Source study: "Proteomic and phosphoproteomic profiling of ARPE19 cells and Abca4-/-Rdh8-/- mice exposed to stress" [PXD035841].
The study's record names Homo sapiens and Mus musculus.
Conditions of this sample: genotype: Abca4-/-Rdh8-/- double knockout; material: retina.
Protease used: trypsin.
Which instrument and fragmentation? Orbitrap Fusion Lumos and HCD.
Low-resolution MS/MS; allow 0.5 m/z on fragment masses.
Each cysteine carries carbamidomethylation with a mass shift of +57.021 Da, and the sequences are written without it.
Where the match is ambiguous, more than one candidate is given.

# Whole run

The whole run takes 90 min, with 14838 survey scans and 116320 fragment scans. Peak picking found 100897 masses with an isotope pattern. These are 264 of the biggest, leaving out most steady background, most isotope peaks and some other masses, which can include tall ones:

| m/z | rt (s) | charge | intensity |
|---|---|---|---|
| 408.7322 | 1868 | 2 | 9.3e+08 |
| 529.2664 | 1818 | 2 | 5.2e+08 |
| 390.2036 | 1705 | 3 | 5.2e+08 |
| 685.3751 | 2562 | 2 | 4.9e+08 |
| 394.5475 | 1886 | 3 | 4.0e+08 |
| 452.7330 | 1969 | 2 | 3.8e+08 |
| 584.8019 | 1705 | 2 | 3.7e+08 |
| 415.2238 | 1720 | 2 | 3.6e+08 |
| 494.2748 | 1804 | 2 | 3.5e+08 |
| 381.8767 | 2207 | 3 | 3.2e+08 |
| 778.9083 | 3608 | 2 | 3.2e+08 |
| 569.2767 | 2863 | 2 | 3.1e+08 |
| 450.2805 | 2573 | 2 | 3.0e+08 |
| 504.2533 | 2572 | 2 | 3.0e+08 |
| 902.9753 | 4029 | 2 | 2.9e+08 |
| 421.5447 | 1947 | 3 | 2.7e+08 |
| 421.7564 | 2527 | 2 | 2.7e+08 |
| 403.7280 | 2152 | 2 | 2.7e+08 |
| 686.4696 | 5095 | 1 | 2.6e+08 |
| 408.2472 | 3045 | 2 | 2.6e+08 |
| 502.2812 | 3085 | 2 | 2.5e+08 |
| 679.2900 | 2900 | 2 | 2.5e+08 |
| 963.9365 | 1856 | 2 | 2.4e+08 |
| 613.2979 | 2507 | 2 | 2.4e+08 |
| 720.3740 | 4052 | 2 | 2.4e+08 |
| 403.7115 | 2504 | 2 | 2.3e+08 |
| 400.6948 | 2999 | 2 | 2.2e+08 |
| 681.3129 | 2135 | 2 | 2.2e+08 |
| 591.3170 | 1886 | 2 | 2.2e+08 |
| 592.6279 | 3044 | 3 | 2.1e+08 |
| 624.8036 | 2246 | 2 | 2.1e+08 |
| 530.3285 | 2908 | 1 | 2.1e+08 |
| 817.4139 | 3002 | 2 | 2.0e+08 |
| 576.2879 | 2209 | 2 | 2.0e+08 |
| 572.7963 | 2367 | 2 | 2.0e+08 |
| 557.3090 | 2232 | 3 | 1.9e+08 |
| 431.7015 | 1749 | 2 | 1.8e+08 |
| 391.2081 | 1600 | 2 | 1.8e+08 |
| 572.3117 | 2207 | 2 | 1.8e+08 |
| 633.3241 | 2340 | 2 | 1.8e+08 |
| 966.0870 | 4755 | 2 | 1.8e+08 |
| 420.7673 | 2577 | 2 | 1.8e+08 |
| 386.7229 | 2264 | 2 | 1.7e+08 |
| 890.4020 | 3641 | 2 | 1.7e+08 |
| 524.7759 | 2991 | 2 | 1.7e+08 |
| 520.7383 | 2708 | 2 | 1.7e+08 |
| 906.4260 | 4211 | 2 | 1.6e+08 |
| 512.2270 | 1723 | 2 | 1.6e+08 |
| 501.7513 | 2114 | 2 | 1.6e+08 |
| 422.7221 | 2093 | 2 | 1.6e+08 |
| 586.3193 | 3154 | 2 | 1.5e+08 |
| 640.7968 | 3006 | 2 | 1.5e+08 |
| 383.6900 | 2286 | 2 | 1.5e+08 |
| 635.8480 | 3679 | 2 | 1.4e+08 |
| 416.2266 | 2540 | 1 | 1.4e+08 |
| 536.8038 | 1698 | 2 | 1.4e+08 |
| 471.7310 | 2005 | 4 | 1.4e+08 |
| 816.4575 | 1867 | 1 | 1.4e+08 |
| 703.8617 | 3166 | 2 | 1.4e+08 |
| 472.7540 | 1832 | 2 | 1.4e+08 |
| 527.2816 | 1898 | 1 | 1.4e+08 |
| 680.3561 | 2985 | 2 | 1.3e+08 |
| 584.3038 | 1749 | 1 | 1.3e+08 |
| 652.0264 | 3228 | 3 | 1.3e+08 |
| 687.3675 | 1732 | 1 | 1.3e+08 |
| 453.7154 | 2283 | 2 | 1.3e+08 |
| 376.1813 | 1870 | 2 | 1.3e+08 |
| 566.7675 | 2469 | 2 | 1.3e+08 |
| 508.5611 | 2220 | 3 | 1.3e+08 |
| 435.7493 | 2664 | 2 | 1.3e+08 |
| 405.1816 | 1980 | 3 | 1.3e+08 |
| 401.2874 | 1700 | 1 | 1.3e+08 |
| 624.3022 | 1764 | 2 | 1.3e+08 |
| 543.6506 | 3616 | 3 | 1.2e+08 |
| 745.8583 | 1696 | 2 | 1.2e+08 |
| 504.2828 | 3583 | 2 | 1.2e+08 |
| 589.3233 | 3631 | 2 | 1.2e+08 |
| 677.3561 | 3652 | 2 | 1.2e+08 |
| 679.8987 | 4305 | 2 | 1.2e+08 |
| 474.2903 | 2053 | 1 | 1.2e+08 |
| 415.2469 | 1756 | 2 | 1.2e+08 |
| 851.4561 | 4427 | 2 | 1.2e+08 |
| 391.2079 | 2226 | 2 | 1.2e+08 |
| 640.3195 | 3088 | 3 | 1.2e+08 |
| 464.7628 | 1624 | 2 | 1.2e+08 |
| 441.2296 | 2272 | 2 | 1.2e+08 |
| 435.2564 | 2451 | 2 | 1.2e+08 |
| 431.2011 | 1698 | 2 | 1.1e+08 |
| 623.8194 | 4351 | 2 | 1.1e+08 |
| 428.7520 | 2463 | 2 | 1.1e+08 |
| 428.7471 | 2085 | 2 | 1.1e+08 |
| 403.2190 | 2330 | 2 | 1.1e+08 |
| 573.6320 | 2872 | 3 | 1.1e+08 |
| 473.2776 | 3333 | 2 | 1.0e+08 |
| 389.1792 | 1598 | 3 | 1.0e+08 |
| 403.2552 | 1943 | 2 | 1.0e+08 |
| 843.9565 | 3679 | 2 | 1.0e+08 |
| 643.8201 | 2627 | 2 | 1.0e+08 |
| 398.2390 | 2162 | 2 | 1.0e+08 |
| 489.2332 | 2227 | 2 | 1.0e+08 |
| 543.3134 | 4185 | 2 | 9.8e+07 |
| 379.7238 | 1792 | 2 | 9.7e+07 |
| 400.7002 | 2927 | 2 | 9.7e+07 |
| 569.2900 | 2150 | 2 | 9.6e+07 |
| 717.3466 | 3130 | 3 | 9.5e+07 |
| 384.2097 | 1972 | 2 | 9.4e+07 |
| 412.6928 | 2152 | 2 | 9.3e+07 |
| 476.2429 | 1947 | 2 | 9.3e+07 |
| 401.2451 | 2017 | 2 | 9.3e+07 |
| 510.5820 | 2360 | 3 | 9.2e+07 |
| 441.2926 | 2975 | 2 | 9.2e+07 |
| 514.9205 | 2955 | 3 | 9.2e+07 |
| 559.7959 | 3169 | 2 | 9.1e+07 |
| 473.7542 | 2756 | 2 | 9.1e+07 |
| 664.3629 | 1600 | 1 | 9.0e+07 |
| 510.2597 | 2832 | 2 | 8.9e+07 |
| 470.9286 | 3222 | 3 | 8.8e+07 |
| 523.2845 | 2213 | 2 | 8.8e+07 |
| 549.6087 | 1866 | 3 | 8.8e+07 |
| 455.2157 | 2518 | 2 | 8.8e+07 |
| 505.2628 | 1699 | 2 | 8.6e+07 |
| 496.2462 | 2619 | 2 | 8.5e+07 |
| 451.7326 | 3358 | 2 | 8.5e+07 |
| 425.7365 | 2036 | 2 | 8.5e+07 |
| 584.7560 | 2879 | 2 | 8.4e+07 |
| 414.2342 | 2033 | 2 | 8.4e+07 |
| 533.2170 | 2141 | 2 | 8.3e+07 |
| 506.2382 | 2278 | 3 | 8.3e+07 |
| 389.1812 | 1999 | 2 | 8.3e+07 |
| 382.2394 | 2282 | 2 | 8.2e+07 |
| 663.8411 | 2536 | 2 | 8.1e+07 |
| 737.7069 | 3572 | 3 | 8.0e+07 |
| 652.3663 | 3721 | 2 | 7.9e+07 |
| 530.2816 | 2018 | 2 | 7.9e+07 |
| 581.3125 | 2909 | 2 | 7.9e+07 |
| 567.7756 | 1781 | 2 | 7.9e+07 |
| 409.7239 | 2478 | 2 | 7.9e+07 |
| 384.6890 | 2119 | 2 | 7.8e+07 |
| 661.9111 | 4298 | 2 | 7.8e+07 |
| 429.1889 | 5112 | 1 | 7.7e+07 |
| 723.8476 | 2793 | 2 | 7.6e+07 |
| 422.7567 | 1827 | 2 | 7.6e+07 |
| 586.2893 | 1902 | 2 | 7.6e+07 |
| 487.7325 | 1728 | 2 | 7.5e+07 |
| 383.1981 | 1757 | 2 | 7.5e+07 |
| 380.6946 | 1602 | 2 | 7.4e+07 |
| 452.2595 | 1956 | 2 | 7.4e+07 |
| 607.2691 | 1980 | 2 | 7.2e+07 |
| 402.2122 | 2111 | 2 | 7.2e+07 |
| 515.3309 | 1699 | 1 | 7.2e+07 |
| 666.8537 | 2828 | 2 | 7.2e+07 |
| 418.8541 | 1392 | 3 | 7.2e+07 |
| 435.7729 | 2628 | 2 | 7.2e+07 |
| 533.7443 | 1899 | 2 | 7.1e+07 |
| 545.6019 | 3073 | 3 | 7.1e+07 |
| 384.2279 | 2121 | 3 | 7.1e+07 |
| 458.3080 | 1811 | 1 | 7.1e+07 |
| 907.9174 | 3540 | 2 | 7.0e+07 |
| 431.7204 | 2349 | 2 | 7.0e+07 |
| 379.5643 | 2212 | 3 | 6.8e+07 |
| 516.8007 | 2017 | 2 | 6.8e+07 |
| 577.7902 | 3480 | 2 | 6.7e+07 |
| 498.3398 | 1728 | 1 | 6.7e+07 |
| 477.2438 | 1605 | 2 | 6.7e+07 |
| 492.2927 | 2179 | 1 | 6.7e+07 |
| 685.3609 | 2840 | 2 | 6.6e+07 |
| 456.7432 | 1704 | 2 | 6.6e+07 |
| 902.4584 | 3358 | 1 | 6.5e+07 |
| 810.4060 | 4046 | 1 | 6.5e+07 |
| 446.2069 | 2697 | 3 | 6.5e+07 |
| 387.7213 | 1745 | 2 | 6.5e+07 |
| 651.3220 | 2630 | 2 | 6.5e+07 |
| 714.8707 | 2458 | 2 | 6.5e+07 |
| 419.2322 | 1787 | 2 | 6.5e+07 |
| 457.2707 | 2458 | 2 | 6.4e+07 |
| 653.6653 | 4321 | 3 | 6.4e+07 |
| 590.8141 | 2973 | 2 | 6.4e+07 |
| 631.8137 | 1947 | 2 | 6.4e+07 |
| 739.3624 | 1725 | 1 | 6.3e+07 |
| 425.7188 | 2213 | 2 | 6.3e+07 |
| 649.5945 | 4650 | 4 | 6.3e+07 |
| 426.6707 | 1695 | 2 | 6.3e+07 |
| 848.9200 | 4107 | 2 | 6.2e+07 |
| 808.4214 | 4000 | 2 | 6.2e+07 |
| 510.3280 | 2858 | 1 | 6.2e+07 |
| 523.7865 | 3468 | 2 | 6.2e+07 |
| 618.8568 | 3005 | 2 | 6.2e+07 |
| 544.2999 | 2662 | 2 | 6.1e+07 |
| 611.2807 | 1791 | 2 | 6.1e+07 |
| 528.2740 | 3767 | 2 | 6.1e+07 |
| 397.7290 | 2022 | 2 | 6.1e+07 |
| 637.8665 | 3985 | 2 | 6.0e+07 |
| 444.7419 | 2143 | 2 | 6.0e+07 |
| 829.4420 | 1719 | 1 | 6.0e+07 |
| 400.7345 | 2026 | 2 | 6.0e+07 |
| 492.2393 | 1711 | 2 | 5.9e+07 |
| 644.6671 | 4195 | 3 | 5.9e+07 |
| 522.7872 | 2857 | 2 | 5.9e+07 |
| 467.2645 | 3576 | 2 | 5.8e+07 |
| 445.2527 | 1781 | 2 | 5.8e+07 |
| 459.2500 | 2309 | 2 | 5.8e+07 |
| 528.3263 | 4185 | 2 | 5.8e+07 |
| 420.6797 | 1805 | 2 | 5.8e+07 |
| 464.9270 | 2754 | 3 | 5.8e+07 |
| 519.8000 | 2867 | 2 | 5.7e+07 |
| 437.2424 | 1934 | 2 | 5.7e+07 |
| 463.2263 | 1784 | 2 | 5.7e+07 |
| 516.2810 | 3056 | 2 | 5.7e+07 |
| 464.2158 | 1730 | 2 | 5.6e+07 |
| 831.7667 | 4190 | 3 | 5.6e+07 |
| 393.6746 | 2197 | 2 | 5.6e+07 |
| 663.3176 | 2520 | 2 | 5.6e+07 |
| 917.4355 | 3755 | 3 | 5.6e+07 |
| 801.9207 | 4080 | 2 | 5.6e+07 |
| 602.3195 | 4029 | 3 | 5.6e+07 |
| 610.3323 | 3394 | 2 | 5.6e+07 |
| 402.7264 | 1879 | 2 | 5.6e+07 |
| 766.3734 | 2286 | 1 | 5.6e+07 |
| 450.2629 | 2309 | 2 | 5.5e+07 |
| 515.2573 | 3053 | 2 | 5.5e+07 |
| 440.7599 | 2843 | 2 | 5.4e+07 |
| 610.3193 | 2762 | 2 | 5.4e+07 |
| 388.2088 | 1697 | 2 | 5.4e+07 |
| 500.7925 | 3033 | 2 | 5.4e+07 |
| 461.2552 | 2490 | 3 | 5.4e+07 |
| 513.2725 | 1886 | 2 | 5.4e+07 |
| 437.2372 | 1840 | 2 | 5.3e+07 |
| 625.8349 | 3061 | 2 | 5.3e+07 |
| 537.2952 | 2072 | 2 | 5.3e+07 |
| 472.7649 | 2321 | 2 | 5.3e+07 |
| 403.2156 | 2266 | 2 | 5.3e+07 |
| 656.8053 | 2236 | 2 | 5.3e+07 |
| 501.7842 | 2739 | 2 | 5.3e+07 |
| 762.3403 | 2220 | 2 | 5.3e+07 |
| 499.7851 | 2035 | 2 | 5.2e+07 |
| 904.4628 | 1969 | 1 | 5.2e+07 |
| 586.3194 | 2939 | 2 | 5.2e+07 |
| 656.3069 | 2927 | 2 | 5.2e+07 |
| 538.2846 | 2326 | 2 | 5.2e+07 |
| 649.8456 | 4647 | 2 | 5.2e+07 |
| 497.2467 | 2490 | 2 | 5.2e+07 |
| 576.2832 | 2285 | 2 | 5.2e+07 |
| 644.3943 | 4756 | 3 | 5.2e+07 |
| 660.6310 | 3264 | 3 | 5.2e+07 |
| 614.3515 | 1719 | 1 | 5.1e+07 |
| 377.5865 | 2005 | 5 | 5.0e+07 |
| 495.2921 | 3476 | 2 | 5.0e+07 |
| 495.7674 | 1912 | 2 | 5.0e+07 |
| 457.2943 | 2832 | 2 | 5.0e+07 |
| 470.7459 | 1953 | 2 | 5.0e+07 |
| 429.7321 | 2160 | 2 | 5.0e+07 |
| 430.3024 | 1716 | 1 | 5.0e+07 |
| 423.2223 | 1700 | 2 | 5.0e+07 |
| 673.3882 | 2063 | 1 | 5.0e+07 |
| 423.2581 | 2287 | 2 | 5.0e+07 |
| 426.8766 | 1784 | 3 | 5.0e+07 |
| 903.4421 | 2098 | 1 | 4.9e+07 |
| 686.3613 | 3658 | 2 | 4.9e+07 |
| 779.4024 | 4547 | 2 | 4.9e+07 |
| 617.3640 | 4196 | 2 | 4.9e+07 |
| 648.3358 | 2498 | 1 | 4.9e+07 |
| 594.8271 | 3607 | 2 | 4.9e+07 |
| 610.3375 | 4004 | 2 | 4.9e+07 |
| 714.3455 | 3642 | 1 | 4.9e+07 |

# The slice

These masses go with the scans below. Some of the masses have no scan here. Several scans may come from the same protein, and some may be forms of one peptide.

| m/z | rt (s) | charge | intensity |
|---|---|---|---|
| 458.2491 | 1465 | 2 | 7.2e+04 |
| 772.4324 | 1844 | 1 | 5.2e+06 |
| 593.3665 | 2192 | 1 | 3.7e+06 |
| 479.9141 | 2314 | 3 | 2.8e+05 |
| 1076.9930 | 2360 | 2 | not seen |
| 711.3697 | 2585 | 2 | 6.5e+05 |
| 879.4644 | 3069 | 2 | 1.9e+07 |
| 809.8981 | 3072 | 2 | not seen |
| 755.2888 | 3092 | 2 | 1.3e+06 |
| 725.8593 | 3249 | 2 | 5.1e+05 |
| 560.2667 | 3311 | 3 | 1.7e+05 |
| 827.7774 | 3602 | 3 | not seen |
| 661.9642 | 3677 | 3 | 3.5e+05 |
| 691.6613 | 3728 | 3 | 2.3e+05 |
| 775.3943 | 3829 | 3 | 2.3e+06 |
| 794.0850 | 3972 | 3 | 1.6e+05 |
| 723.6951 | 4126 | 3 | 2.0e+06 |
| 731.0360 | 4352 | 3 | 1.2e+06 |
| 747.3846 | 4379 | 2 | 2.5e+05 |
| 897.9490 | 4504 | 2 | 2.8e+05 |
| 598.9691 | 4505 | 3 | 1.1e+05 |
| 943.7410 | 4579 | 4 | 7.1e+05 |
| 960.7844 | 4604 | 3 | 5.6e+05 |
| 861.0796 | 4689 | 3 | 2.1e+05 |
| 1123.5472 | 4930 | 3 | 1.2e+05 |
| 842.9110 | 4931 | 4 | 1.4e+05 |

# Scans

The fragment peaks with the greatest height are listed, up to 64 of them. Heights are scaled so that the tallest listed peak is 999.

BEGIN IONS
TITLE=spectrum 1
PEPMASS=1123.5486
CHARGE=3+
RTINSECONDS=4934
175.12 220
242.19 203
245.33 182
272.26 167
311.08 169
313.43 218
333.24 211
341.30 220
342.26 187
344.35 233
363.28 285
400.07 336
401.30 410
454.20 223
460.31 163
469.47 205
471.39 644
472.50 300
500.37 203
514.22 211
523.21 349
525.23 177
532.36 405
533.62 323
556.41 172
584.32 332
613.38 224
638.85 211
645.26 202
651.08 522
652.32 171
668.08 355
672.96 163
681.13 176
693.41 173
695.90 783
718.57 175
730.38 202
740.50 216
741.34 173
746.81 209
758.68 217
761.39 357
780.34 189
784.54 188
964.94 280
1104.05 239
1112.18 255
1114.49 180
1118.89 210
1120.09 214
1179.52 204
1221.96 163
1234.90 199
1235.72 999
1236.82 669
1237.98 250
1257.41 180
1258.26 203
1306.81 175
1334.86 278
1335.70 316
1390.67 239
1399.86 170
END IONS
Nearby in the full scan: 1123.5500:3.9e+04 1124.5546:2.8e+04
Possible peptides:
1. SALQAIGVEAHQAIMIGDDIVGDVGGAQ[Deamidated]QCGMR (40%)
2. SALQAIGVEAHQAIMIGDDIVGDVGGAQQ[Deamidated]CGMR (30%)
3. SALQAIGVEAHQAIMIGDDIVGDVGGAQQCGMR selected as M+1 (10%)
4. SALQAIGVEAHQ[Deamidated]AIMIGDDIVGDVGGAQQCGMR (5%)
Fragment ions (top candidate): 175.12 y(1), 272.26 b(3), 363.28 y(3), 400.07 b(4), 454.20 b(5)-NH3, 471.39 b(5), 523.21 y(4), 584.32 b(6), 613.38 a(7), 638.85 b(13)²⁺, 651.08 y(5), 740.50 b(8), 761.39 b(15)²⁺, 780.34 y(6), 1179.52 y(11), 1335.70 y(13)

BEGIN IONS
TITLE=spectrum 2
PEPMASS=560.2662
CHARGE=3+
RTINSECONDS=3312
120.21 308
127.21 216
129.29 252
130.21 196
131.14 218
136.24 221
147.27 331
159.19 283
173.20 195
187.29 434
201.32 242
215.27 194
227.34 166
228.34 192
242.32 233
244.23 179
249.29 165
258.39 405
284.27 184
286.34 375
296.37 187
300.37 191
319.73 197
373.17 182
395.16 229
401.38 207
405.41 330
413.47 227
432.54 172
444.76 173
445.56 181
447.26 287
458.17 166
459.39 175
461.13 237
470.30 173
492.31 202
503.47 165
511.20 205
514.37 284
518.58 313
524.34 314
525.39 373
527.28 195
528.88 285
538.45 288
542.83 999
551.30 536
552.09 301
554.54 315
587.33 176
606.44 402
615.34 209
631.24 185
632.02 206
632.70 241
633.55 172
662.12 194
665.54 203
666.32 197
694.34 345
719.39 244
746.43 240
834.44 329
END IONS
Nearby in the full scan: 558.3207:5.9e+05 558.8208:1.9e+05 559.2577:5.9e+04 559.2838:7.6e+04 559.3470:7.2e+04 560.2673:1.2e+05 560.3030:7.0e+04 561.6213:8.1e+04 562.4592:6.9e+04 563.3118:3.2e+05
Possible peptides:
1. EALSNDTTESLAANSR (65%)
Fragment ions: 173.20 a(2), 201.32 b(2), 286.34 a(3), 296.37 b(3)-H2O, 401.38 b(4), 447.26 y(4), 518.58 y(5), 554.54 p-H2O³⁺

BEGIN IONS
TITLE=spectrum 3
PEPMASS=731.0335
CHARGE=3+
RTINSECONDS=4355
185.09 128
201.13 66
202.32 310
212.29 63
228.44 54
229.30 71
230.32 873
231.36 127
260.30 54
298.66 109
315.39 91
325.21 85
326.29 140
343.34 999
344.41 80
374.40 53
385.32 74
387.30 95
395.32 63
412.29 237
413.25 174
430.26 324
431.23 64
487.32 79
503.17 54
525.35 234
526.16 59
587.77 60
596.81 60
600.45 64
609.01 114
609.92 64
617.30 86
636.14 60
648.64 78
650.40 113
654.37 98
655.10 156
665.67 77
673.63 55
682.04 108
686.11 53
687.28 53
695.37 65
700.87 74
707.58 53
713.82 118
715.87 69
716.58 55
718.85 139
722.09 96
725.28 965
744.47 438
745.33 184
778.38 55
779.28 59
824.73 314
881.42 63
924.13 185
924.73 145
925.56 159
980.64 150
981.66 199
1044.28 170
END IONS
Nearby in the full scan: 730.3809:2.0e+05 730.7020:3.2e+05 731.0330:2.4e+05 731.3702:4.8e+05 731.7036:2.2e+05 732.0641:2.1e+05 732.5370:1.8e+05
Possible peptides:
1. NDLSICGTLHSVDQYLNIK selected as M+1 (85%)
Fragment ions: 202.32 a(2), 230.32 b(2), 260.30 y(2), 315.39 a(3), 325.21 b(3)-H2O, 343.34 b(3), 374.40 y(3), 412.29 b(4)-H2O, 430.26 b(4), 431.23 b(4)+i, 487.32 y(4), 525.35 b(5)-H2O, 526.16 b(5)-H2O+i, 609.01 y(10)²⁺, 650.40 y(5), 665.67 y(11)²⁺, 744.47 y(13)²⁺, 778.38 y(6), 824.73 y(14)²⁺, 924.73 y(16)²⁺

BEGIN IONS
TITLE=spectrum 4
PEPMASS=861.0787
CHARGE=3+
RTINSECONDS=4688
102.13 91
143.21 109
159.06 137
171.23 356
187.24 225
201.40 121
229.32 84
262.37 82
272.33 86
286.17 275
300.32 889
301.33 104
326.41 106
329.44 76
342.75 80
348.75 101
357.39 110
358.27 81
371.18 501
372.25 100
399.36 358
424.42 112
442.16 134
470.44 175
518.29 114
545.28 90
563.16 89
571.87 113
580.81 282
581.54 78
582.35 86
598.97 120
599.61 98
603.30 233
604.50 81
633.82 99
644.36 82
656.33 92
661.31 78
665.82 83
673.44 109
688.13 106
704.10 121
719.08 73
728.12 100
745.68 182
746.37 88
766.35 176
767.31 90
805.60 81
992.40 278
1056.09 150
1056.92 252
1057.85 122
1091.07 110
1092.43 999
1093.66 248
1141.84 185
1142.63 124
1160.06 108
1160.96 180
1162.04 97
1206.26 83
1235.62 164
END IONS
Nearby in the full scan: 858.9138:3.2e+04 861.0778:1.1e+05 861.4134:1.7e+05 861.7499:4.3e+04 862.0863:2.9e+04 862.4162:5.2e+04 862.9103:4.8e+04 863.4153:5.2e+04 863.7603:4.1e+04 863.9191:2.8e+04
Possible peptides:
1. LGEVAEFWCDTIHTGVYPMLSR (99%)
Fragment ions: 143.21 a(2), 159.06 imm. W, 171.23 b(2), 262.37 y(2), 272.33 a(3), 300.32 b(3), 357.39 y(3)-H2O, 399.36 b(4), 470.44 b(5), 599.61 b(6), 603.30 y(5), 688.13 y(12)²⁺, 745.68 y(13)²⁺, 746.37 b(7), 766.35 y(6), 767.31 y(6)+i, 992.40 y(16)²⁺, 1056.92 y(17)²⁺, 1092.43 y(18)²⁺ or b(9), 1141.84 y(19)²⁺, 1160.96 b(20)²⁺ or y(10), 1206.26 y(20)²⁺

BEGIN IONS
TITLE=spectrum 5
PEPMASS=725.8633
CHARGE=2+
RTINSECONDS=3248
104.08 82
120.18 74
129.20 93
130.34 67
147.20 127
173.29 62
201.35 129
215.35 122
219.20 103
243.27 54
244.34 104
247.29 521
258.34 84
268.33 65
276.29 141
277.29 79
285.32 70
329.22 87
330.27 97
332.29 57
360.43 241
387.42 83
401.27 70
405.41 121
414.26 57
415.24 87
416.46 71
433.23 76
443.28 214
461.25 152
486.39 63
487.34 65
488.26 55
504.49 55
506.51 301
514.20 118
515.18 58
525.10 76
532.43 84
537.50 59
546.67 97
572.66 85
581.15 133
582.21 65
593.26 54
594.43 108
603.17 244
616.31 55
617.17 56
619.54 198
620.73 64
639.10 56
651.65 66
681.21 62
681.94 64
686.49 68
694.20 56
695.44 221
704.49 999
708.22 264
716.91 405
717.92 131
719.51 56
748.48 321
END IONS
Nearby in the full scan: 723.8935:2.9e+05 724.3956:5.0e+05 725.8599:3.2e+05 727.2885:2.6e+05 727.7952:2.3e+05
Possible peptides:
1. MDLTAK[Carbamyl]ELTEEK (90%)
Fragment ions: 129.20 y(1)-H2O, 147.20 y(1), 219.20 a(2), 247.29 b(2), 258.34 y(2)-H2O, 276.29 y(2), 332.29 a(3), 360.43 b(3), 387.42 y(3)-H2O, 405.41 y(3), 443.28 b(4)-H2O, 461.25 b(4), 504.49 a(5), 506.51 y(4), 532.43 b(5), 546.67 y(9)²⁺, 603.17 y(10)²⁺, 619.54 y(5), 620.73 y(5)+i, 686.49 b(6)-NH3, 716.91 p-H2O²⁺, 748.48 y(6)

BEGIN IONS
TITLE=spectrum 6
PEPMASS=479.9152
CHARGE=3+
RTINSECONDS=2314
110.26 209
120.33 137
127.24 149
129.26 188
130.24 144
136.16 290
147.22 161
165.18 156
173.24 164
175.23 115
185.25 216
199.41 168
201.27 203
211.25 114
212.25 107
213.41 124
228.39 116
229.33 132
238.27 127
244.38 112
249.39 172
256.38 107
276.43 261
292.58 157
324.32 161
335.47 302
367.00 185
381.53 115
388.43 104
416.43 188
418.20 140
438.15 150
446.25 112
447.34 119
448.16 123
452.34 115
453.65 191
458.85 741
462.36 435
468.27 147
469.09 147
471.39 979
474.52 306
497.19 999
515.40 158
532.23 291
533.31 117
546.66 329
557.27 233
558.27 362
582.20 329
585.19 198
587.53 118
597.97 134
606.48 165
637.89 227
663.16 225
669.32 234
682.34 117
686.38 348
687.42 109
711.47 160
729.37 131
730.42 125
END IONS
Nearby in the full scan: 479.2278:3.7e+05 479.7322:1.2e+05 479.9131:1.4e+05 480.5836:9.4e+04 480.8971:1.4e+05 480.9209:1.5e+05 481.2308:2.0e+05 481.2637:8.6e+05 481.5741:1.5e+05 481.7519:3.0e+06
Possible peptides:
1. M[Oxidation]QAVPLLHGEGNR (85%)
Fragment ions: 110.26 imm. H, 175.23 y(1), 335.47 y(6)²⁺, 446.25 b(4), 448.16 y(8)²⁺, 497.19 y(9)²⁺, 532.23 y(5), 533.31 y(5)+i, 546.66 y(10)²⁺ or b(10)²⁺, 582.20 y(11)²⁺, 669.32 y(6)

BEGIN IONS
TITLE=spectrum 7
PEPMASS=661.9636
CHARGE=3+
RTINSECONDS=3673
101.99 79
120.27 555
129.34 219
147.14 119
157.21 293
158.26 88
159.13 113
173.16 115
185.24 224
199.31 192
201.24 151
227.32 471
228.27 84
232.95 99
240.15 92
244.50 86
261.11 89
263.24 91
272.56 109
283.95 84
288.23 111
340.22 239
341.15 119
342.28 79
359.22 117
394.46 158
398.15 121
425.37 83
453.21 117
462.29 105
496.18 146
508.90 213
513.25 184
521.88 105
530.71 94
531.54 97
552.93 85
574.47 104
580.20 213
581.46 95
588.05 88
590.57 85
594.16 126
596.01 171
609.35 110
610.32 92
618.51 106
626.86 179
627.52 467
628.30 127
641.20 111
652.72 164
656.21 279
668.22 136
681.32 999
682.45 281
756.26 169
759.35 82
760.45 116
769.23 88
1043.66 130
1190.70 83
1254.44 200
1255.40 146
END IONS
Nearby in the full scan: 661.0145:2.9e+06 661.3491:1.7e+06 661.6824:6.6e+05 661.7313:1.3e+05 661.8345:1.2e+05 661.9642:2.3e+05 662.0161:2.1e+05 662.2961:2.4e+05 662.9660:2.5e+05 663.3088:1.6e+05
Possible peptides:
1. DNEHIFSAEFITADCSK (99%)
Fragment ions: 120.27 imm. F, 147.14 y(1), 359.22 b(3), 496.18 b(4), 513.25 b(9)-H2O²⁺, 580.20 y(5), 596.01 b(10)²⁺, 609.35 b(5), 652.72 b(11)²⁺, 656.21 p-H2O³⁺, 681.32 y(6), 682.45 y(6)+i, 756.26 b(6), 1190.70 b(10)

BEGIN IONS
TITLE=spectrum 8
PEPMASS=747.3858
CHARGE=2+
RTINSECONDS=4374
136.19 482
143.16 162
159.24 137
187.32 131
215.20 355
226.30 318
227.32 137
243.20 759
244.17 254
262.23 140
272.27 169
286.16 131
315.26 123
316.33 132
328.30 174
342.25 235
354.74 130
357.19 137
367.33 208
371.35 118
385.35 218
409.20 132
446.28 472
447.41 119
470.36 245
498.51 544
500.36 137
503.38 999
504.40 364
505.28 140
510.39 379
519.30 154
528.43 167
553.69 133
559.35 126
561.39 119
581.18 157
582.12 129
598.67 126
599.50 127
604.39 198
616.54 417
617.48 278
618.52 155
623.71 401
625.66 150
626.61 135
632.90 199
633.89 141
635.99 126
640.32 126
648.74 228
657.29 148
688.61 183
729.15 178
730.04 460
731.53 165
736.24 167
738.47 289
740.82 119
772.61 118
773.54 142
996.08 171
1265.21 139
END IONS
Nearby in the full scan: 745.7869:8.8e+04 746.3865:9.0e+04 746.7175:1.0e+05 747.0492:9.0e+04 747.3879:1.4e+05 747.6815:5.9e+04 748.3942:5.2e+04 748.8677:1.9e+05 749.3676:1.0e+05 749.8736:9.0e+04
Possible peptides:
1. LEVWETLLTSM[Oxidation]R (99%)
Fragment ions: 159.24 imm. W, 215.20 a(2), 243.20 b(2), 342.25 b(3), 409.20 y(3), 500.36 a(4), 510.39 y(4), 528.43 b(4), 623.71 y(5), 657.29 b(5), 736.24 y(6), 738.47 p-H2O²⁺

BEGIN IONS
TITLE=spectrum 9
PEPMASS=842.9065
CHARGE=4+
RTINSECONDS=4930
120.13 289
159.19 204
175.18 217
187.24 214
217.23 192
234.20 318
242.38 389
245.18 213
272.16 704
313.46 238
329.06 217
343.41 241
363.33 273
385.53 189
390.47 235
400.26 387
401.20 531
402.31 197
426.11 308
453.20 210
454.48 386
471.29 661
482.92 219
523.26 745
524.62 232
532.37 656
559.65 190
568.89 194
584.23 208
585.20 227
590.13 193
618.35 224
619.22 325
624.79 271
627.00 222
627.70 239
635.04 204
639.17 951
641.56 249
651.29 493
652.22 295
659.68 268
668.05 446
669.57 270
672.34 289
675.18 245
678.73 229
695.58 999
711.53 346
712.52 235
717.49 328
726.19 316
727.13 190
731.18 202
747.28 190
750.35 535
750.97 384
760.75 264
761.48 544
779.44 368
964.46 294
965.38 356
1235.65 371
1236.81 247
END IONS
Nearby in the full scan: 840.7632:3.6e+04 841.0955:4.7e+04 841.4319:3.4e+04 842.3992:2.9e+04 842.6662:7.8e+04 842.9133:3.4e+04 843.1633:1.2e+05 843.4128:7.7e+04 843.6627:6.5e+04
Possible peptides:
1. SALQAIGVEAHQ[Deamidated]AIMIGDDIVGDVGGAQQCGMR (45%)
2. SALQAIGVEAHQAIMIGDDIVGDVGGAQQCGMR selected as M+1 (40%)
Fragment ions (top candidate): 159.19 b(2), 175.18 y(1), 272.16 b(3), 363.33 y(3), 390.47 y(6)²⁺, 400.26 b(4), 453.20 b(5)-H2O, 454.48 y(8)²⁺, 471.29 b(5), 482.92 y(9)²⁺, 523.26 y(4), 532.37 y(10)²⁺, 584.23 b(6), 618.35 y(12)²⁺, 651.29 y(5), 668.05 y(13)²⁺, 761.48 b(15)²⁺, 779.44 y(6), 964.46 y(9), 1235.65 y(12), 1236.81 y(12)+i

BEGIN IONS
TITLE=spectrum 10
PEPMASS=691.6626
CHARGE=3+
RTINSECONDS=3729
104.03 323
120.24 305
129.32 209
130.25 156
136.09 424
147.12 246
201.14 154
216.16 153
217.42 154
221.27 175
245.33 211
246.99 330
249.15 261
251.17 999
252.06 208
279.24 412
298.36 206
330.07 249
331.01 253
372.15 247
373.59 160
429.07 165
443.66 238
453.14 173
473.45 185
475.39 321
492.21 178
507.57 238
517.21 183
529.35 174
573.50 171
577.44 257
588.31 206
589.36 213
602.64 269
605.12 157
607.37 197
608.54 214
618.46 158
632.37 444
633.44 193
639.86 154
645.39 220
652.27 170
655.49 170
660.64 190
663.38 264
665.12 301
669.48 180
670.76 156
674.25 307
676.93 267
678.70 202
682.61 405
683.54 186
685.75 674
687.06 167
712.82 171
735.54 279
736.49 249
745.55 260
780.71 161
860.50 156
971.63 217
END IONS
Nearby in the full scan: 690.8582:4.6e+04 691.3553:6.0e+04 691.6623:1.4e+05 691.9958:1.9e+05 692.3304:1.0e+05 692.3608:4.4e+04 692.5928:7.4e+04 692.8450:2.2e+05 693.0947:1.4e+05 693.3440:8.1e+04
Possible peptides:
1. MFAYHTLGYEDLDELQK (99%)
Fragment ions: 104.03 imm. M, 120.24 imm. F, 136.09 imm. Y, 147.12 y(1), 251.17 a(2), 279.24 b(2), 517.21 y(4), 607.37 b(10)²⁺, 632.37 y(5), 633.44 y(5)+i, 665.12 b(11)²⁺, 685.75 p-H2O³⁺, 745.55 y(6), 860.50 y(7), 971.63 y(16)²⁺

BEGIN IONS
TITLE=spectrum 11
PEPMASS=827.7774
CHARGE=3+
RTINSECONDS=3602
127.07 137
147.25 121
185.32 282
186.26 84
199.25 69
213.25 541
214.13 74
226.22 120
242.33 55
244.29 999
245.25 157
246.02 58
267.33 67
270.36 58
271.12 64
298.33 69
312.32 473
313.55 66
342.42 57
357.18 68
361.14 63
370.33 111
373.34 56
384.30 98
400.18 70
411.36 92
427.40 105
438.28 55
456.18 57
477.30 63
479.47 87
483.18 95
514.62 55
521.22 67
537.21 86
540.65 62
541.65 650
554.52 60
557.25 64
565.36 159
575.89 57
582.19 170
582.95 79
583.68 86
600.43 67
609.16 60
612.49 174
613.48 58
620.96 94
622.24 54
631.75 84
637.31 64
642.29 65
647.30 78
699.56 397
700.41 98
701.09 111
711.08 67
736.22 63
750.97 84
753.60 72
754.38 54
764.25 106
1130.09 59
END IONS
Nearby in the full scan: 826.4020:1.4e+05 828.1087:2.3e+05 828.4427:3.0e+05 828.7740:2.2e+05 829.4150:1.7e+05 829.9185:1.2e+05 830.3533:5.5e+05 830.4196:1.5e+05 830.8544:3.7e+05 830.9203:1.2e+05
Possible peptides:
1. VIVVGNPANTNCLTASK[Carbamyl]SAPSIPK (80%)
Fragment ions: 147.25 y(1), 185.32 a(2), 213.25 b(2), 226.22 y(2)-H2O, 244.29 y(2), 312.32 b(3), 411.36 b(4), 427.40 y(4)-NH3, 479.47 y(9)²⁺, 541.65 y(5), 554.52 a(6), 565.36 b(6)-NH3 or y(11)²⁺, 612.49 y(6), 613.48 y(6)+i, 699.56 y(7), 700.41 y(7)+i

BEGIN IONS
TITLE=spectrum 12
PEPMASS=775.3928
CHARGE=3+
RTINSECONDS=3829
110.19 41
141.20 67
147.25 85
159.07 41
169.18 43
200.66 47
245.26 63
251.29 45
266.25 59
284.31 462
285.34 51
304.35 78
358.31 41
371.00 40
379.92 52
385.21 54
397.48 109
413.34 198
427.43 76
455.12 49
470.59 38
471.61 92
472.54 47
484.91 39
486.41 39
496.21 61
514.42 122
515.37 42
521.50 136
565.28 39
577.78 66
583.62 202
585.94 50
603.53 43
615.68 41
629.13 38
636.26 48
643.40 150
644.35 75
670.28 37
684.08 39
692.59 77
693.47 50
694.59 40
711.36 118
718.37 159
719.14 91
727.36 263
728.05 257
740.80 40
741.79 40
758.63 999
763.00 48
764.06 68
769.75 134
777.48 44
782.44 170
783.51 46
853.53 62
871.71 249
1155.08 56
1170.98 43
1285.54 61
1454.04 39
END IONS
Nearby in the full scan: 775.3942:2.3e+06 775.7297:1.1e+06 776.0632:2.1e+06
Possible peptides:
1. RFPLEDIPADETSAAQWLHK (99%)
Fragment ions: 110.19 imm. H, 147.25 y(1), 266.25 y(2)-H2O, 284.31 y(2), 304.35 b(2), 379.92 b(6)²⁺, 397.48 y(3), 484.91 b(8)²⁺, 514.42 b(4), 515.37 b(4)+i, 521.50 y(9)²⁺, 583.62 y(4), 585.94 y(10)²⁺, 643.40 b(5) or y(11)²⁺, 711.36 y(5), 727.36 y(13)²⁺ or b(13)-H2O²⁺, 758.63 b(6), 763.00 b(14)-H2O²⁺, 769.75 p-H2O³⁺, 782.44 y(6), 783.51 y(6)+i, 871.71 b(16)²⁺ or b(7)

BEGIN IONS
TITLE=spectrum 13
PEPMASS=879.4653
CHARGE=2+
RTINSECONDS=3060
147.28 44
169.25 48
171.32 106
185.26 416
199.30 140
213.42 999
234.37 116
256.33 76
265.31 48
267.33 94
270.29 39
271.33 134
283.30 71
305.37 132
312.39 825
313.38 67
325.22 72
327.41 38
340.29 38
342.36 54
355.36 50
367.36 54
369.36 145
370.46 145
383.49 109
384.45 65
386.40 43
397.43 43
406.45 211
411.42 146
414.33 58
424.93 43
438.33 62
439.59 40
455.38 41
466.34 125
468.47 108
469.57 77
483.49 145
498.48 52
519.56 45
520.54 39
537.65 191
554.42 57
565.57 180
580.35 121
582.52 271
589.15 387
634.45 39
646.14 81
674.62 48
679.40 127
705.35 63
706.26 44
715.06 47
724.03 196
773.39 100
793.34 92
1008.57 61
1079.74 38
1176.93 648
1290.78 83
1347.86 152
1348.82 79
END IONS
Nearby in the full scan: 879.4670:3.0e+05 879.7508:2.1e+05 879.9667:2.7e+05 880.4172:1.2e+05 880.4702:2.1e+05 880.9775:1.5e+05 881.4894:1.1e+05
Possible peptides:
1. VIVVGNPANTNCLTASK (99%)
Fragment ions: 147.28 y(1), 185.26 a(2), 213.42 b(2), 234.37 y(2), 305.37 y(3), 312.39 b(3), 383.49 a(4), 406.45 y(4), 411.42 b(4), 468.47 b(5), 519.56 y(5), 554.42 a(6), 565.57 b(6)-NH3, 582.52 b(6), 589.15 y(11)²⁺, 646.14 y(12)²⁺, 674.62 y(13)²⁺, 679.40 y(6) or b(7), 724.03 y(14)²⁺, 793.34 y(7), 1008.57 y(9), 1176.93 y(11), 1290.78 y(12), 1347.86 y(13), 1348.82 y(13)+i

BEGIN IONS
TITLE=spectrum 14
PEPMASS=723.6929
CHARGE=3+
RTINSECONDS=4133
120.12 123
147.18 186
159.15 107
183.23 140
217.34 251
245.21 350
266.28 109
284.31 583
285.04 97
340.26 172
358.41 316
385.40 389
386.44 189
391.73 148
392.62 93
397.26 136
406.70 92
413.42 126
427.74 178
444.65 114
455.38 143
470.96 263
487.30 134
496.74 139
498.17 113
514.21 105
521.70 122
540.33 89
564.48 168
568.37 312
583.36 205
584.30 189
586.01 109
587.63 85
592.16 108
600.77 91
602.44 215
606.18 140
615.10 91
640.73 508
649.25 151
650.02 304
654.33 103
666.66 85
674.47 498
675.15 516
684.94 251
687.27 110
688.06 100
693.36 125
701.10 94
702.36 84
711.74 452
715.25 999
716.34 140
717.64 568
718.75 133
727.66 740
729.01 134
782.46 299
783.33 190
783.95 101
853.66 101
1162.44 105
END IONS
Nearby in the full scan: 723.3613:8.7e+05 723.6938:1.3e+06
Possible peptides:
1. FPLEDIPADETSAAQWLHK selected as M+1 (90%)
Fragment ions: 120.12 imm. F, 147.18 y(1), 159.15 imm. W, 217.34 a(2), 245.21 b(2), 266.28 y(2)-H2O, 284.31 y(2), 340.26 b(3)-H2O, 358.41 b(3), 397.26 y(3), 470.96 y(8)²⁺, 487.30 b(4), 521.70 y(9)²⁺, 564.48 b(10)²⁺, 583.36 y(4), 586.01 y(10)²⁺, 602.44 b(5), 615.10 b(11)²⁺, 674.47 y(18)³⁺, 684.94 b(13)-H2O²⁺, 711.74 y(5), 715.25 b(6), 716.34 b(6)+i, 717.64 p-H2O³⁺, 727.66 y(13)²⁺, 782.46 y(6), 783.33 y(6)+i, 783.95 y(14)²⁺, 853.66 y(7)

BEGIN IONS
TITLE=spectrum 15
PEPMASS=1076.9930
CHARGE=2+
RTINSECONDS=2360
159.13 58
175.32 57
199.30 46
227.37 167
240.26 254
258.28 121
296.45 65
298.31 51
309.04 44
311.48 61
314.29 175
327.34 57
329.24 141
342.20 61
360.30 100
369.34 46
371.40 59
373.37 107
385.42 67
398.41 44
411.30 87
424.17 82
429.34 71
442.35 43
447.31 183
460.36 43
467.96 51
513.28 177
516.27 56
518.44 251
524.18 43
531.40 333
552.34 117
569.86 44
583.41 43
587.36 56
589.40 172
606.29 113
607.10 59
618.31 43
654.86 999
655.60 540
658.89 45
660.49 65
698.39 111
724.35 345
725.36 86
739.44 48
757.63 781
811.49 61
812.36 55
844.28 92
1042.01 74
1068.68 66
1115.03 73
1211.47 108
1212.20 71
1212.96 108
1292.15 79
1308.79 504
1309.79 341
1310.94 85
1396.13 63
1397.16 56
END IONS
Possible peptides:
1. ASVASDPESPPGGNEPAAASGQR selected as M+1 (85%)
Fragment ions: 159.13 b(2), 175.32 y(1), 240.26 b(3)-H2O, 258.28 b(3), 311.48 b(4)-H2O, 329.24 b(4), 342.20 y(3)-H2O, 360.30 y(3), 398.41 b(5)-H2O, 429.34 y(4)-H2O, 447.31 y(4), 513.28 b(6)-H2O, 518.44 y(5), 531.40 b(6), 589.40 y(6), 606.29 y(13)²⁺, 654.86 y(14)²⁺, 660.49 y(7), 698.39 y(15)²⁺, 757.63 y(8) or b(8), 811.49 y(17)²⁺, 844.28 b(9), 1211.47 y(13), 1308.79 y(14), 1309.79 y(14)+i

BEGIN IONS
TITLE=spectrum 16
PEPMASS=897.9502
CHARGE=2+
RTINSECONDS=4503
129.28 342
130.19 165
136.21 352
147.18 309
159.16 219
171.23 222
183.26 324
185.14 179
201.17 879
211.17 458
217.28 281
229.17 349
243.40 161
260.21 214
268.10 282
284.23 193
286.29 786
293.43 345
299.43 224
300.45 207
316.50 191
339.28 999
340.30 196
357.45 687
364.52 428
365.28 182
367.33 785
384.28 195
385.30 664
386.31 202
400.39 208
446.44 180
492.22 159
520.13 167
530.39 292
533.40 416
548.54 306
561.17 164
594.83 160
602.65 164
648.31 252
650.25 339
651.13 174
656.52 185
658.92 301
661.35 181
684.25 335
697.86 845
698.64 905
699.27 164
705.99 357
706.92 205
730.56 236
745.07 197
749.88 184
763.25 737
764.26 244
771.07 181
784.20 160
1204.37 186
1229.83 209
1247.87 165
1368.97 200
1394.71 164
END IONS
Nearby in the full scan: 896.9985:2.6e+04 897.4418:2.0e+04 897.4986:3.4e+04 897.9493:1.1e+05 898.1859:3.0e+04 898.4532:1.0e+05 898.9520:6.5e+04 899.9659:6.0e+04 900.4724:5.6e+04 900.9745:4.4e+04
Possible peptides:
1. EVGVYEALK[Carbamyl]DDSWLK (90%)
Fragment ions: 136.21 imm. Y, 147.18 y(1), 159.16 imm. W, 201.17 a(2), 211.17 b(2)-H2O, 229.17 b(2), 260.21 y(2), 286.29 b(3), 367.33 b(4)-H2O, 385.30 b(4), 386.31 b(4)+i, 446.44 y(3), 530.39 b(5)-H2O, 533.40 y(4), 548.54 b(5), 648.31 y(5), 705.99 y(11)²⁺, 763.25 y(6), 764.26 y(6)+i, 784.20 y(13)²⁺

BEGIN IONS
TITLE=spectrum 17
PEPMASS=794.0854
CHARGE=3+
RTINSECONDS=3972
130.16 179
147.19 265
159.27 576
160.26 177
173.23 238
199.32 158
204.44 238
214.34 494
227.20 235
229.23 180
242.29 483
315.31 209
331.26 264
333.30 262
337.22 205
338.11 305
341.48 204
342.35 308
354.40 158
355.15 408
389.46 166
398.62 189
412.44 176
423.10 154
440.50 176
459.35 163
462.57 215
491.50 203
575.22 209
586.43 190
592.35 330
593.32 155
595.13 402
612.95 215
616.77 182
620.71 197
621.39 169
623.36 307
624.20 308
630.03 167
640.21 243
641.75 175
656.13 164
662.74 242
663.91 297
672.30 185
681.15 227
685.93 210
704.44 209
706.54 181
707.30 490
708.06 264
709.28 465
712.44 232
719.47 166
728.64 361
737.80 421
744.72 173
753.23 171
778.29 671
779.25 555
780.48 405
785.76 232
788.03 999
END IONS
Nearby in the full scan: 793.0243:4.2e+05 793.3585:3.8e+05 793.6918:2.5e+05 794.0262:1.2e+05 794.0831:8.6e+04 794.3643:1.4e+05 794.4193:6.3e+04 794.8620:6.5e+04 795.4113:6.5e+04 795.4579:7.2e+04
Possible peptides: unknown

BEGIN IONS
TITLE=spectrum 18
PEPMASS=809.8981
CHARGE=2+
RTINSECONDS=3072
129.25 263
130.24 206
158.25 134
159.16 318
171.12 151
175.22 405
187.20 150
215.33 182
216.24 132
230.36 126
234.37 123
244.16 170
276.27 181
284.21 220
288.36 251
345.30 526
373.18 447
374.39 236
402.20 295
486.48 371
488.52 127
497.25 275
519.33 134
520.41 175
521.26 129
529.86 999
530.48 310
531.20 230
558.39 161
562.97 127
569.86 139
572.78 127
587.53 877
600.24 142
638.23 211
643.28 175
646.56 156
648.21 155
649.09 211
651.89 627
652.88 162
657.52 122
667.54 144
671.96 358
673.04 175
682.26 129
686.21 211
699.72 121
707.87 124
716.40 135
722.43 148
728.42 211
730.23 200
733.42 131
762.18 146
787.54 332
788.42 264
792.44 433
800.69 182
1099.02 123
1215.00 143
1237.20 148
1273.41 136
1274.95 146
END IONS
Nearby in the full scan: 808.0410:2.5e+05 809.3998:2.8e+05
Possible peptides:
1. WEEDRDTVIEGLR selected as M+1 (99%)
Fragment ions: 158.25 y(1)-NH3, 175.22 y(1), 288.36 y(2), 345.30 y(3), 529.86 y(9)²⁺, 587.53 y(5) or y(10)²⁺, 651.89 y(11)²⁺, 716.40 b(5), 787.54 y(7), 800.69 p-H2O²⁺

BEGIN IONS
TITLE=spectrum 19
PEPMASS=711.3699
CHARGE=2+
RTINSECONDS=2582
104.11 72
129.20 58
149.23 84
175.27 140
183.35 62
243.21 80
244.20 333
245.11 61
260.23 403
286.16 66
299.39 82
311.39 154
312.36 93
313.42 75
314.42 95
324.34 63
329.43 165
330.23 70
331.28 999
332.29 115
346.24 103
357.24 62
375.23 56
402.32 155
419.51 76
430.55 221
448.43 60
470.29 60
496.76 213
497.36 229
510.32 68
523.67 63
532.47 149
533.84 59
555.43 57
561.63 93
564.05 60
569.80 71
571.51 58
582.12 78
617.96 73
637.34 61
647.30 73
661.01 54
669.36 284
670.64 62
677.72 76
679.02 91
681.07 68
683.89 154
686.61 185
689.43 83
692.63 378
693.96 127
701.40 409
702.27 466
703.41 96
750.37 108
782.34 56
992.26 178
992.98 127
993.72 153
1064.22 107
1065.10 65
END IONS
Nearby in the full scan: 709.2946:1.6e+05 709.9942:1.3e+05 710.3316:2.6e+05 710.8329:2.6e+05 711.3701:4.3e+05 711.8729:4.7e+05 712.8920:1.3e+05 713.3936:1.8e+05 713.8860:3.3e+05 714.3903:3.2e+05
Compared with scan 6, the neutral mass is about 16.00 Da lighter. The peaks in common include that scan's y(1), y(5), y(6), y(8)²⁺, y(9)²⁺ and y(11)²⁺. Shifted by that mass: scan 6's b(4) to 430.55.
Possible peptides:
1. MQAVPLLHGEGNR (99%)
Fragment ions: 175.27 y(1), 243.21 b(2)-NH3, 260.23 b(2), 314.42 b(3)-NH3, 331.28 b(3), 346.24 y(3), 402.32 a(4), 430.55 b(4), 448.43 y(8)²⁺, 496.76 y(9)²⁺, 510.32 b(5)-NH3, 532.47 y(5), 582.12 y(11)²⁺, 669.36 y(6), 702.27 p-H2O²⁺

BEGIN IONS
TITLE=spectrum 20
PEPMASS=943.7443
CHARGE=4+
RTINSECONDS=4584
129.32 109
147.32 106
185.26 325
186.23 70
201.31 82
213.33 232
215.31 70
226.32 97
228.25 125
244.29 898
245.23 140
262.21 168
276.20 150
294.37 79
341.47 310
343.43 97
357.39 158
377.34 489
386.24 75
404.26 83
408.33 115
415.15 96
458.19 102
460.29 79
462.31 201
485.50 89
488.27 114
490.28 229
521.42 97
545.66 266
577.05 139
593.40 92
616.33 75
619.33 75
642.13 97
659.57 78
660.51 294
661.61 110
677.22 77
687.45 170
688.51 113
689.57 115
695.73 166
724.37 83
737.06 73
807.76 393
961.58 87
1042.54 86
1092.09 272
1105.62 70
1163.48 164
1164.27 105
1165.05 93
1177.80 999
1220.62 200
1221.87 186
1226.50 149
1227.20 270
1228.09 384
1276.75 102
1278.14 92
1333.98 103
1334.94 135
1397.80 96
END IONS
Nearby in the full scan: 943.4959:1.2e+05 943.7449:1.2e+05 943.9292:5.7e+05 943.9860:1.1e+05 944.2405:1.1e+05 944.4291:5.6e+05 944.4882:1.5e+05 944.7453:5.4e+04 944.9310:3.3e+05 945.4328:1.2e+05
Possible peptides:
1. LVQFQAPHLEEPHLGLESGVGGGVVDLNAFDSTLPK selected as M+1 (80%)
Fragment ions: 129.32 y(1)-H2O, 147.32 y(1), 185.26 a(2), 213.33 b(2), 226.32 y(2)-H2O, 244.29 y(2), 341.47 b(3), 357.39 y(3), 404.26 y(7)²⁺, 458.19 y(4), 460.29 a(4), 488.27 b(4), 545.66 y(5), 616.33 b(5), 659.57 a(6), 660.51 y(6), 661.61 y(6)+i, 687.45 b(6), 695.73 b(12)²⁺, 807.76 y(7), 1220.62 y(11), 1333.98 b(26)²⁺

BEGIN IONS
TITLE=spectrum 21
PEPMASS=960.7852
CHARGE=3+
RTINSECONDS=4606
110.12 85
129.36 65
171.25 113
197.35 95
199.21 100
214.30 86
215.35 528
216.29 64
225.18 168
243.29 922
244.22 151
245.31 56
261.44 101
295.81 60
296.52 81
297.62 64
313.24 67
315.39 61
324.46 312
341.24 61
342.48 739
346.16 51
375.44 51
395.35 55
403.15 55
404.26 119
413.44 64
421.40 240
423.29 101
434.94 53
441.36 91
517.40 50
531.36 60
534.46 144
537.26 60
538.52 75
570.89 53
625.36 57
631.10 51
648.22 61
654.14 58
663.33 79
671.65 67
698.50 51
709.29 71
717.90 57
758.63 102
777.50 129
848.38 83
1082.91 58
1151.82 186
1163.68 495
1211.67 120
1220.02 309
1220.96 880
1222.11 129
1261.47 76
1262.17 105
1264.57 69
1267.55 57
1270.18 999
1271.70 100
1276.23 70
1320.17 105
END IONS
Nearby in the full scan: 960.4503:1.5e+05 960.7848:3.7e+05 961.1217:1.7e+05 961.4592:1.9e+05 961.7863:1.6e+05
Possible peptides:
1. ELVVNCCTEFIHLISSEANEICNK selected as M+1 (85%)
Fragment ions: 110.12 imm. H, 129.36 y(1)-H2O, 215.35 a(2), 243.29 b(2), 261.44 y(2), 324.46 b(3)-H2O, 342.48 b(3), 404.26 y(3)-NH3, 413.44 a(4), 421.40 y(3), 441.36 b(4), 517.40 y(4)-NH3, 534.46 y(4), 538.52 b(5)-NH3, 698.50 b(6)-NH3, 777.50 y(6), 1151.82 y(10), 1220.02 y(20)²⁺

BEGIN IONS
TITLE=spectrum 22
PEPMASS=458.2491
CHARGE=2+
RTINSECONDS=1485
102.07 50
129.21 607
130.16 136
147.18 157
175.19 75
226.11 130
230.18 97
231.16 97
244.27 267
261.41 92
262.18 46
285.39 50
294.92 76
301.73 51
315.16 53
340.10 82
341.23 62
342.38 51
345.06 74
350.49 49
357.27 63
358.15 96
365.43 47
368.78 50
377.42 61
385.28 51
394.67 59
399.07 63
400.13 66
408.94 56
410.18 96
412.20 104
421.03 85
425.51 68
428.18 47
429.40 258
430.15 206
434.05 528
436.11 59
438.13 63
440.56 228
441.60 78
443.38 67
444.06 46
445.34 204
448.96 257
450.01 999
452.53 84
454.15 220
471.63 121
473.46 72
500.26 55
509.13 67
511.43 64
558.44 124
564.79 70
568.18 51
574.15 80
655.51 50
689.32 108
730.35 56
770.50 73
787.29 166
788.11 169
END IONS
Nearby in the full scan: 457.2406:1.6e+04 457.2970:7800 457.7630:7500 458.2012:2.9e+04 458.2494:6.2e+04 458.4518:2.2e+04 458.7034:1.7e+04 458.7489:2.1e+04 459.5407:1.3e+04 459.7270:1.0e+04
Possible peptides:
1. KGGDLPSNK (99%)
Fragment ions: 129.21 y(1)-H2O, 147.18 y(1), 226.11 b(3)-NH3, 244.27 y(2)-NH3, 261.41 y(2), 340.10 b(4)-H2O, 358.15 b(4), 443.38 a(5), 445.34 y(4), 558.44 y(5), 730.35 y(7), 770.50 y(8)-NH3, 787.29 y(8)

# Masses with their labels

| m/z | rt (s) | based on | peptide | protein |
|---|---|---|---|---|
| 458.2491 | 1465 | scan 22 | KGGDLPSNK | Nfasc |
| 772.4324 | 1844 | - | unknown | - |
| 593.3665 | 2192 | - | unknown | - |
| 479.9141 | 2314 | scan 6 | M[Oxidation]QAVPLLHGEGNR | Aipl1 |
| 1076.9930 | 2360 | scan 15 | ASVASDPESPPGGNEPAAASGQR selected as M+1 | Rnmt |
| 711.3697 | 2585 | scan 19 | MQAVPLLHGEGNR | Aipl1 |
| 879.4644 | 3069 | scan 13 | VIVVGNPANTNCLTASK | Mdh1 |
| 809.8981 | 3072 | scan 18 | WEEDRDTVIEGLR selected as M+1 | Agpat3 |
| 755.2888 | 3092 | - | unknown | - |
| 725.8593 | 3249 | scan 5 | MDLTAK[Carbamyl]ELTEEK | Mdh1 |
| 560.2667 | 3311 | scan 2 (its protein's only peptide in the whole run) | EALSNDTTESLAANSR (uncertain) | ZNF839, if the peptide is right (rests on one peptide) |
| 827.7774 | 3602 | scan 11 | VIVVGNPANTNCLTASK[Carbamyl]SAPSIPK (uncertain) | Mdh1, if the peptide is right |
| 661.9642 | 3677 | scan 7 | DNEHIFSAEFITADCSK | Rnmt |
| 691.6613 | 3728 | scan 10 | MFAYHTLGYEDLDELQK | Aipl1 |
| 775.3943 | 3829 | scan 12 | RFPLEDIPADETSAAQWLHK | Agpat3 |
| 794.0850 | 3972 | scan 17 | unknown | - |
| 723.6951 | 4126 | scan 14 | FPLEDIPADETSAAQWLHK selected as M+1 | Agpat3 |
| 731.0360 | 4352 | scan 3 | NDLSICGTLHSVDQYLNIK selected as M+1 | Lsm2 |
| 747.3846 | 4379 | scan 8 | LEVWETLLTSM[Oxidation]R | Aipl1 |
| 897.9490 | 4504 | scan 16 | EVGVYEALK[Carbamyl]DDSWLK | Mdh1 |
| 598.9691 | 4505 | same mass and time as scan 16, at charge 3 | EVGVYEALK[Carbamyl]DDSWLK | Mdh1 |
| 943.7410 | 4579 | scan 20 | LVQFQAPHLEEPHLGLESGVGGGVVDLNAFDSTLPK selected as M+1 (uncertain) | Fahd2a, if the peptide is right |
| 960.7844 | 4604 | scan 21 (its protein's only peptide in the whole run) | ELVVNCCTEFIHLISSEANEICNK selected as M+1 | Dr1 (rests on one peptide) |
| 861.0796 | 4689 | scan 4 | LGEVAEFWCDTIHTGVYPMLSR | Aipl1 |
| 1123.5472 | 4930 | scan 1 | SALQAIGVEAHQAIMIGDDIVGDVGGAQ[Deamidated]QCGMR (modification uncertain) | Lhpp |
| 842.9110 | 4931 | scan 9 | SALQAIGVEAHQ[Deamidated]AIMIGDDIVGDVGGAQQCGMR (modification uncertain) | Lhpp |

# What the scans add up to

- Scans 4, 6, 8, 10 and 19: 4 peptides of Aryl-hydrocarbon-interacting protein-like 1 (Aipl1, Q924K1). These scans cover residues 69-102, 126-142 and 175-187 of its 328 residues.
- Scans 5, 13 and 16: 3 peptides of Malate dehydrogenase, cytoplasmic (Mdh1, P14152). These scans cover residues 126-142, 206-220 and 313-324 of its 334 residues. Scan 11 may belong here too.
- Scans 7 and 15: 2 peptides of mRNA cap guanine-N(7) methyltransferase (Rnmt, Q9D0L8). These scans cover residues 7-29 and 237-253 of its 465 residues.
- Scans 12, 14 and 18: 3 peptides of 1-acyl-sn-glycerol-3-phosphate acyltransferase gamma (Agpat3, Q9D517). These scans cover residues 148-160 and 257-276 of its 376 residues.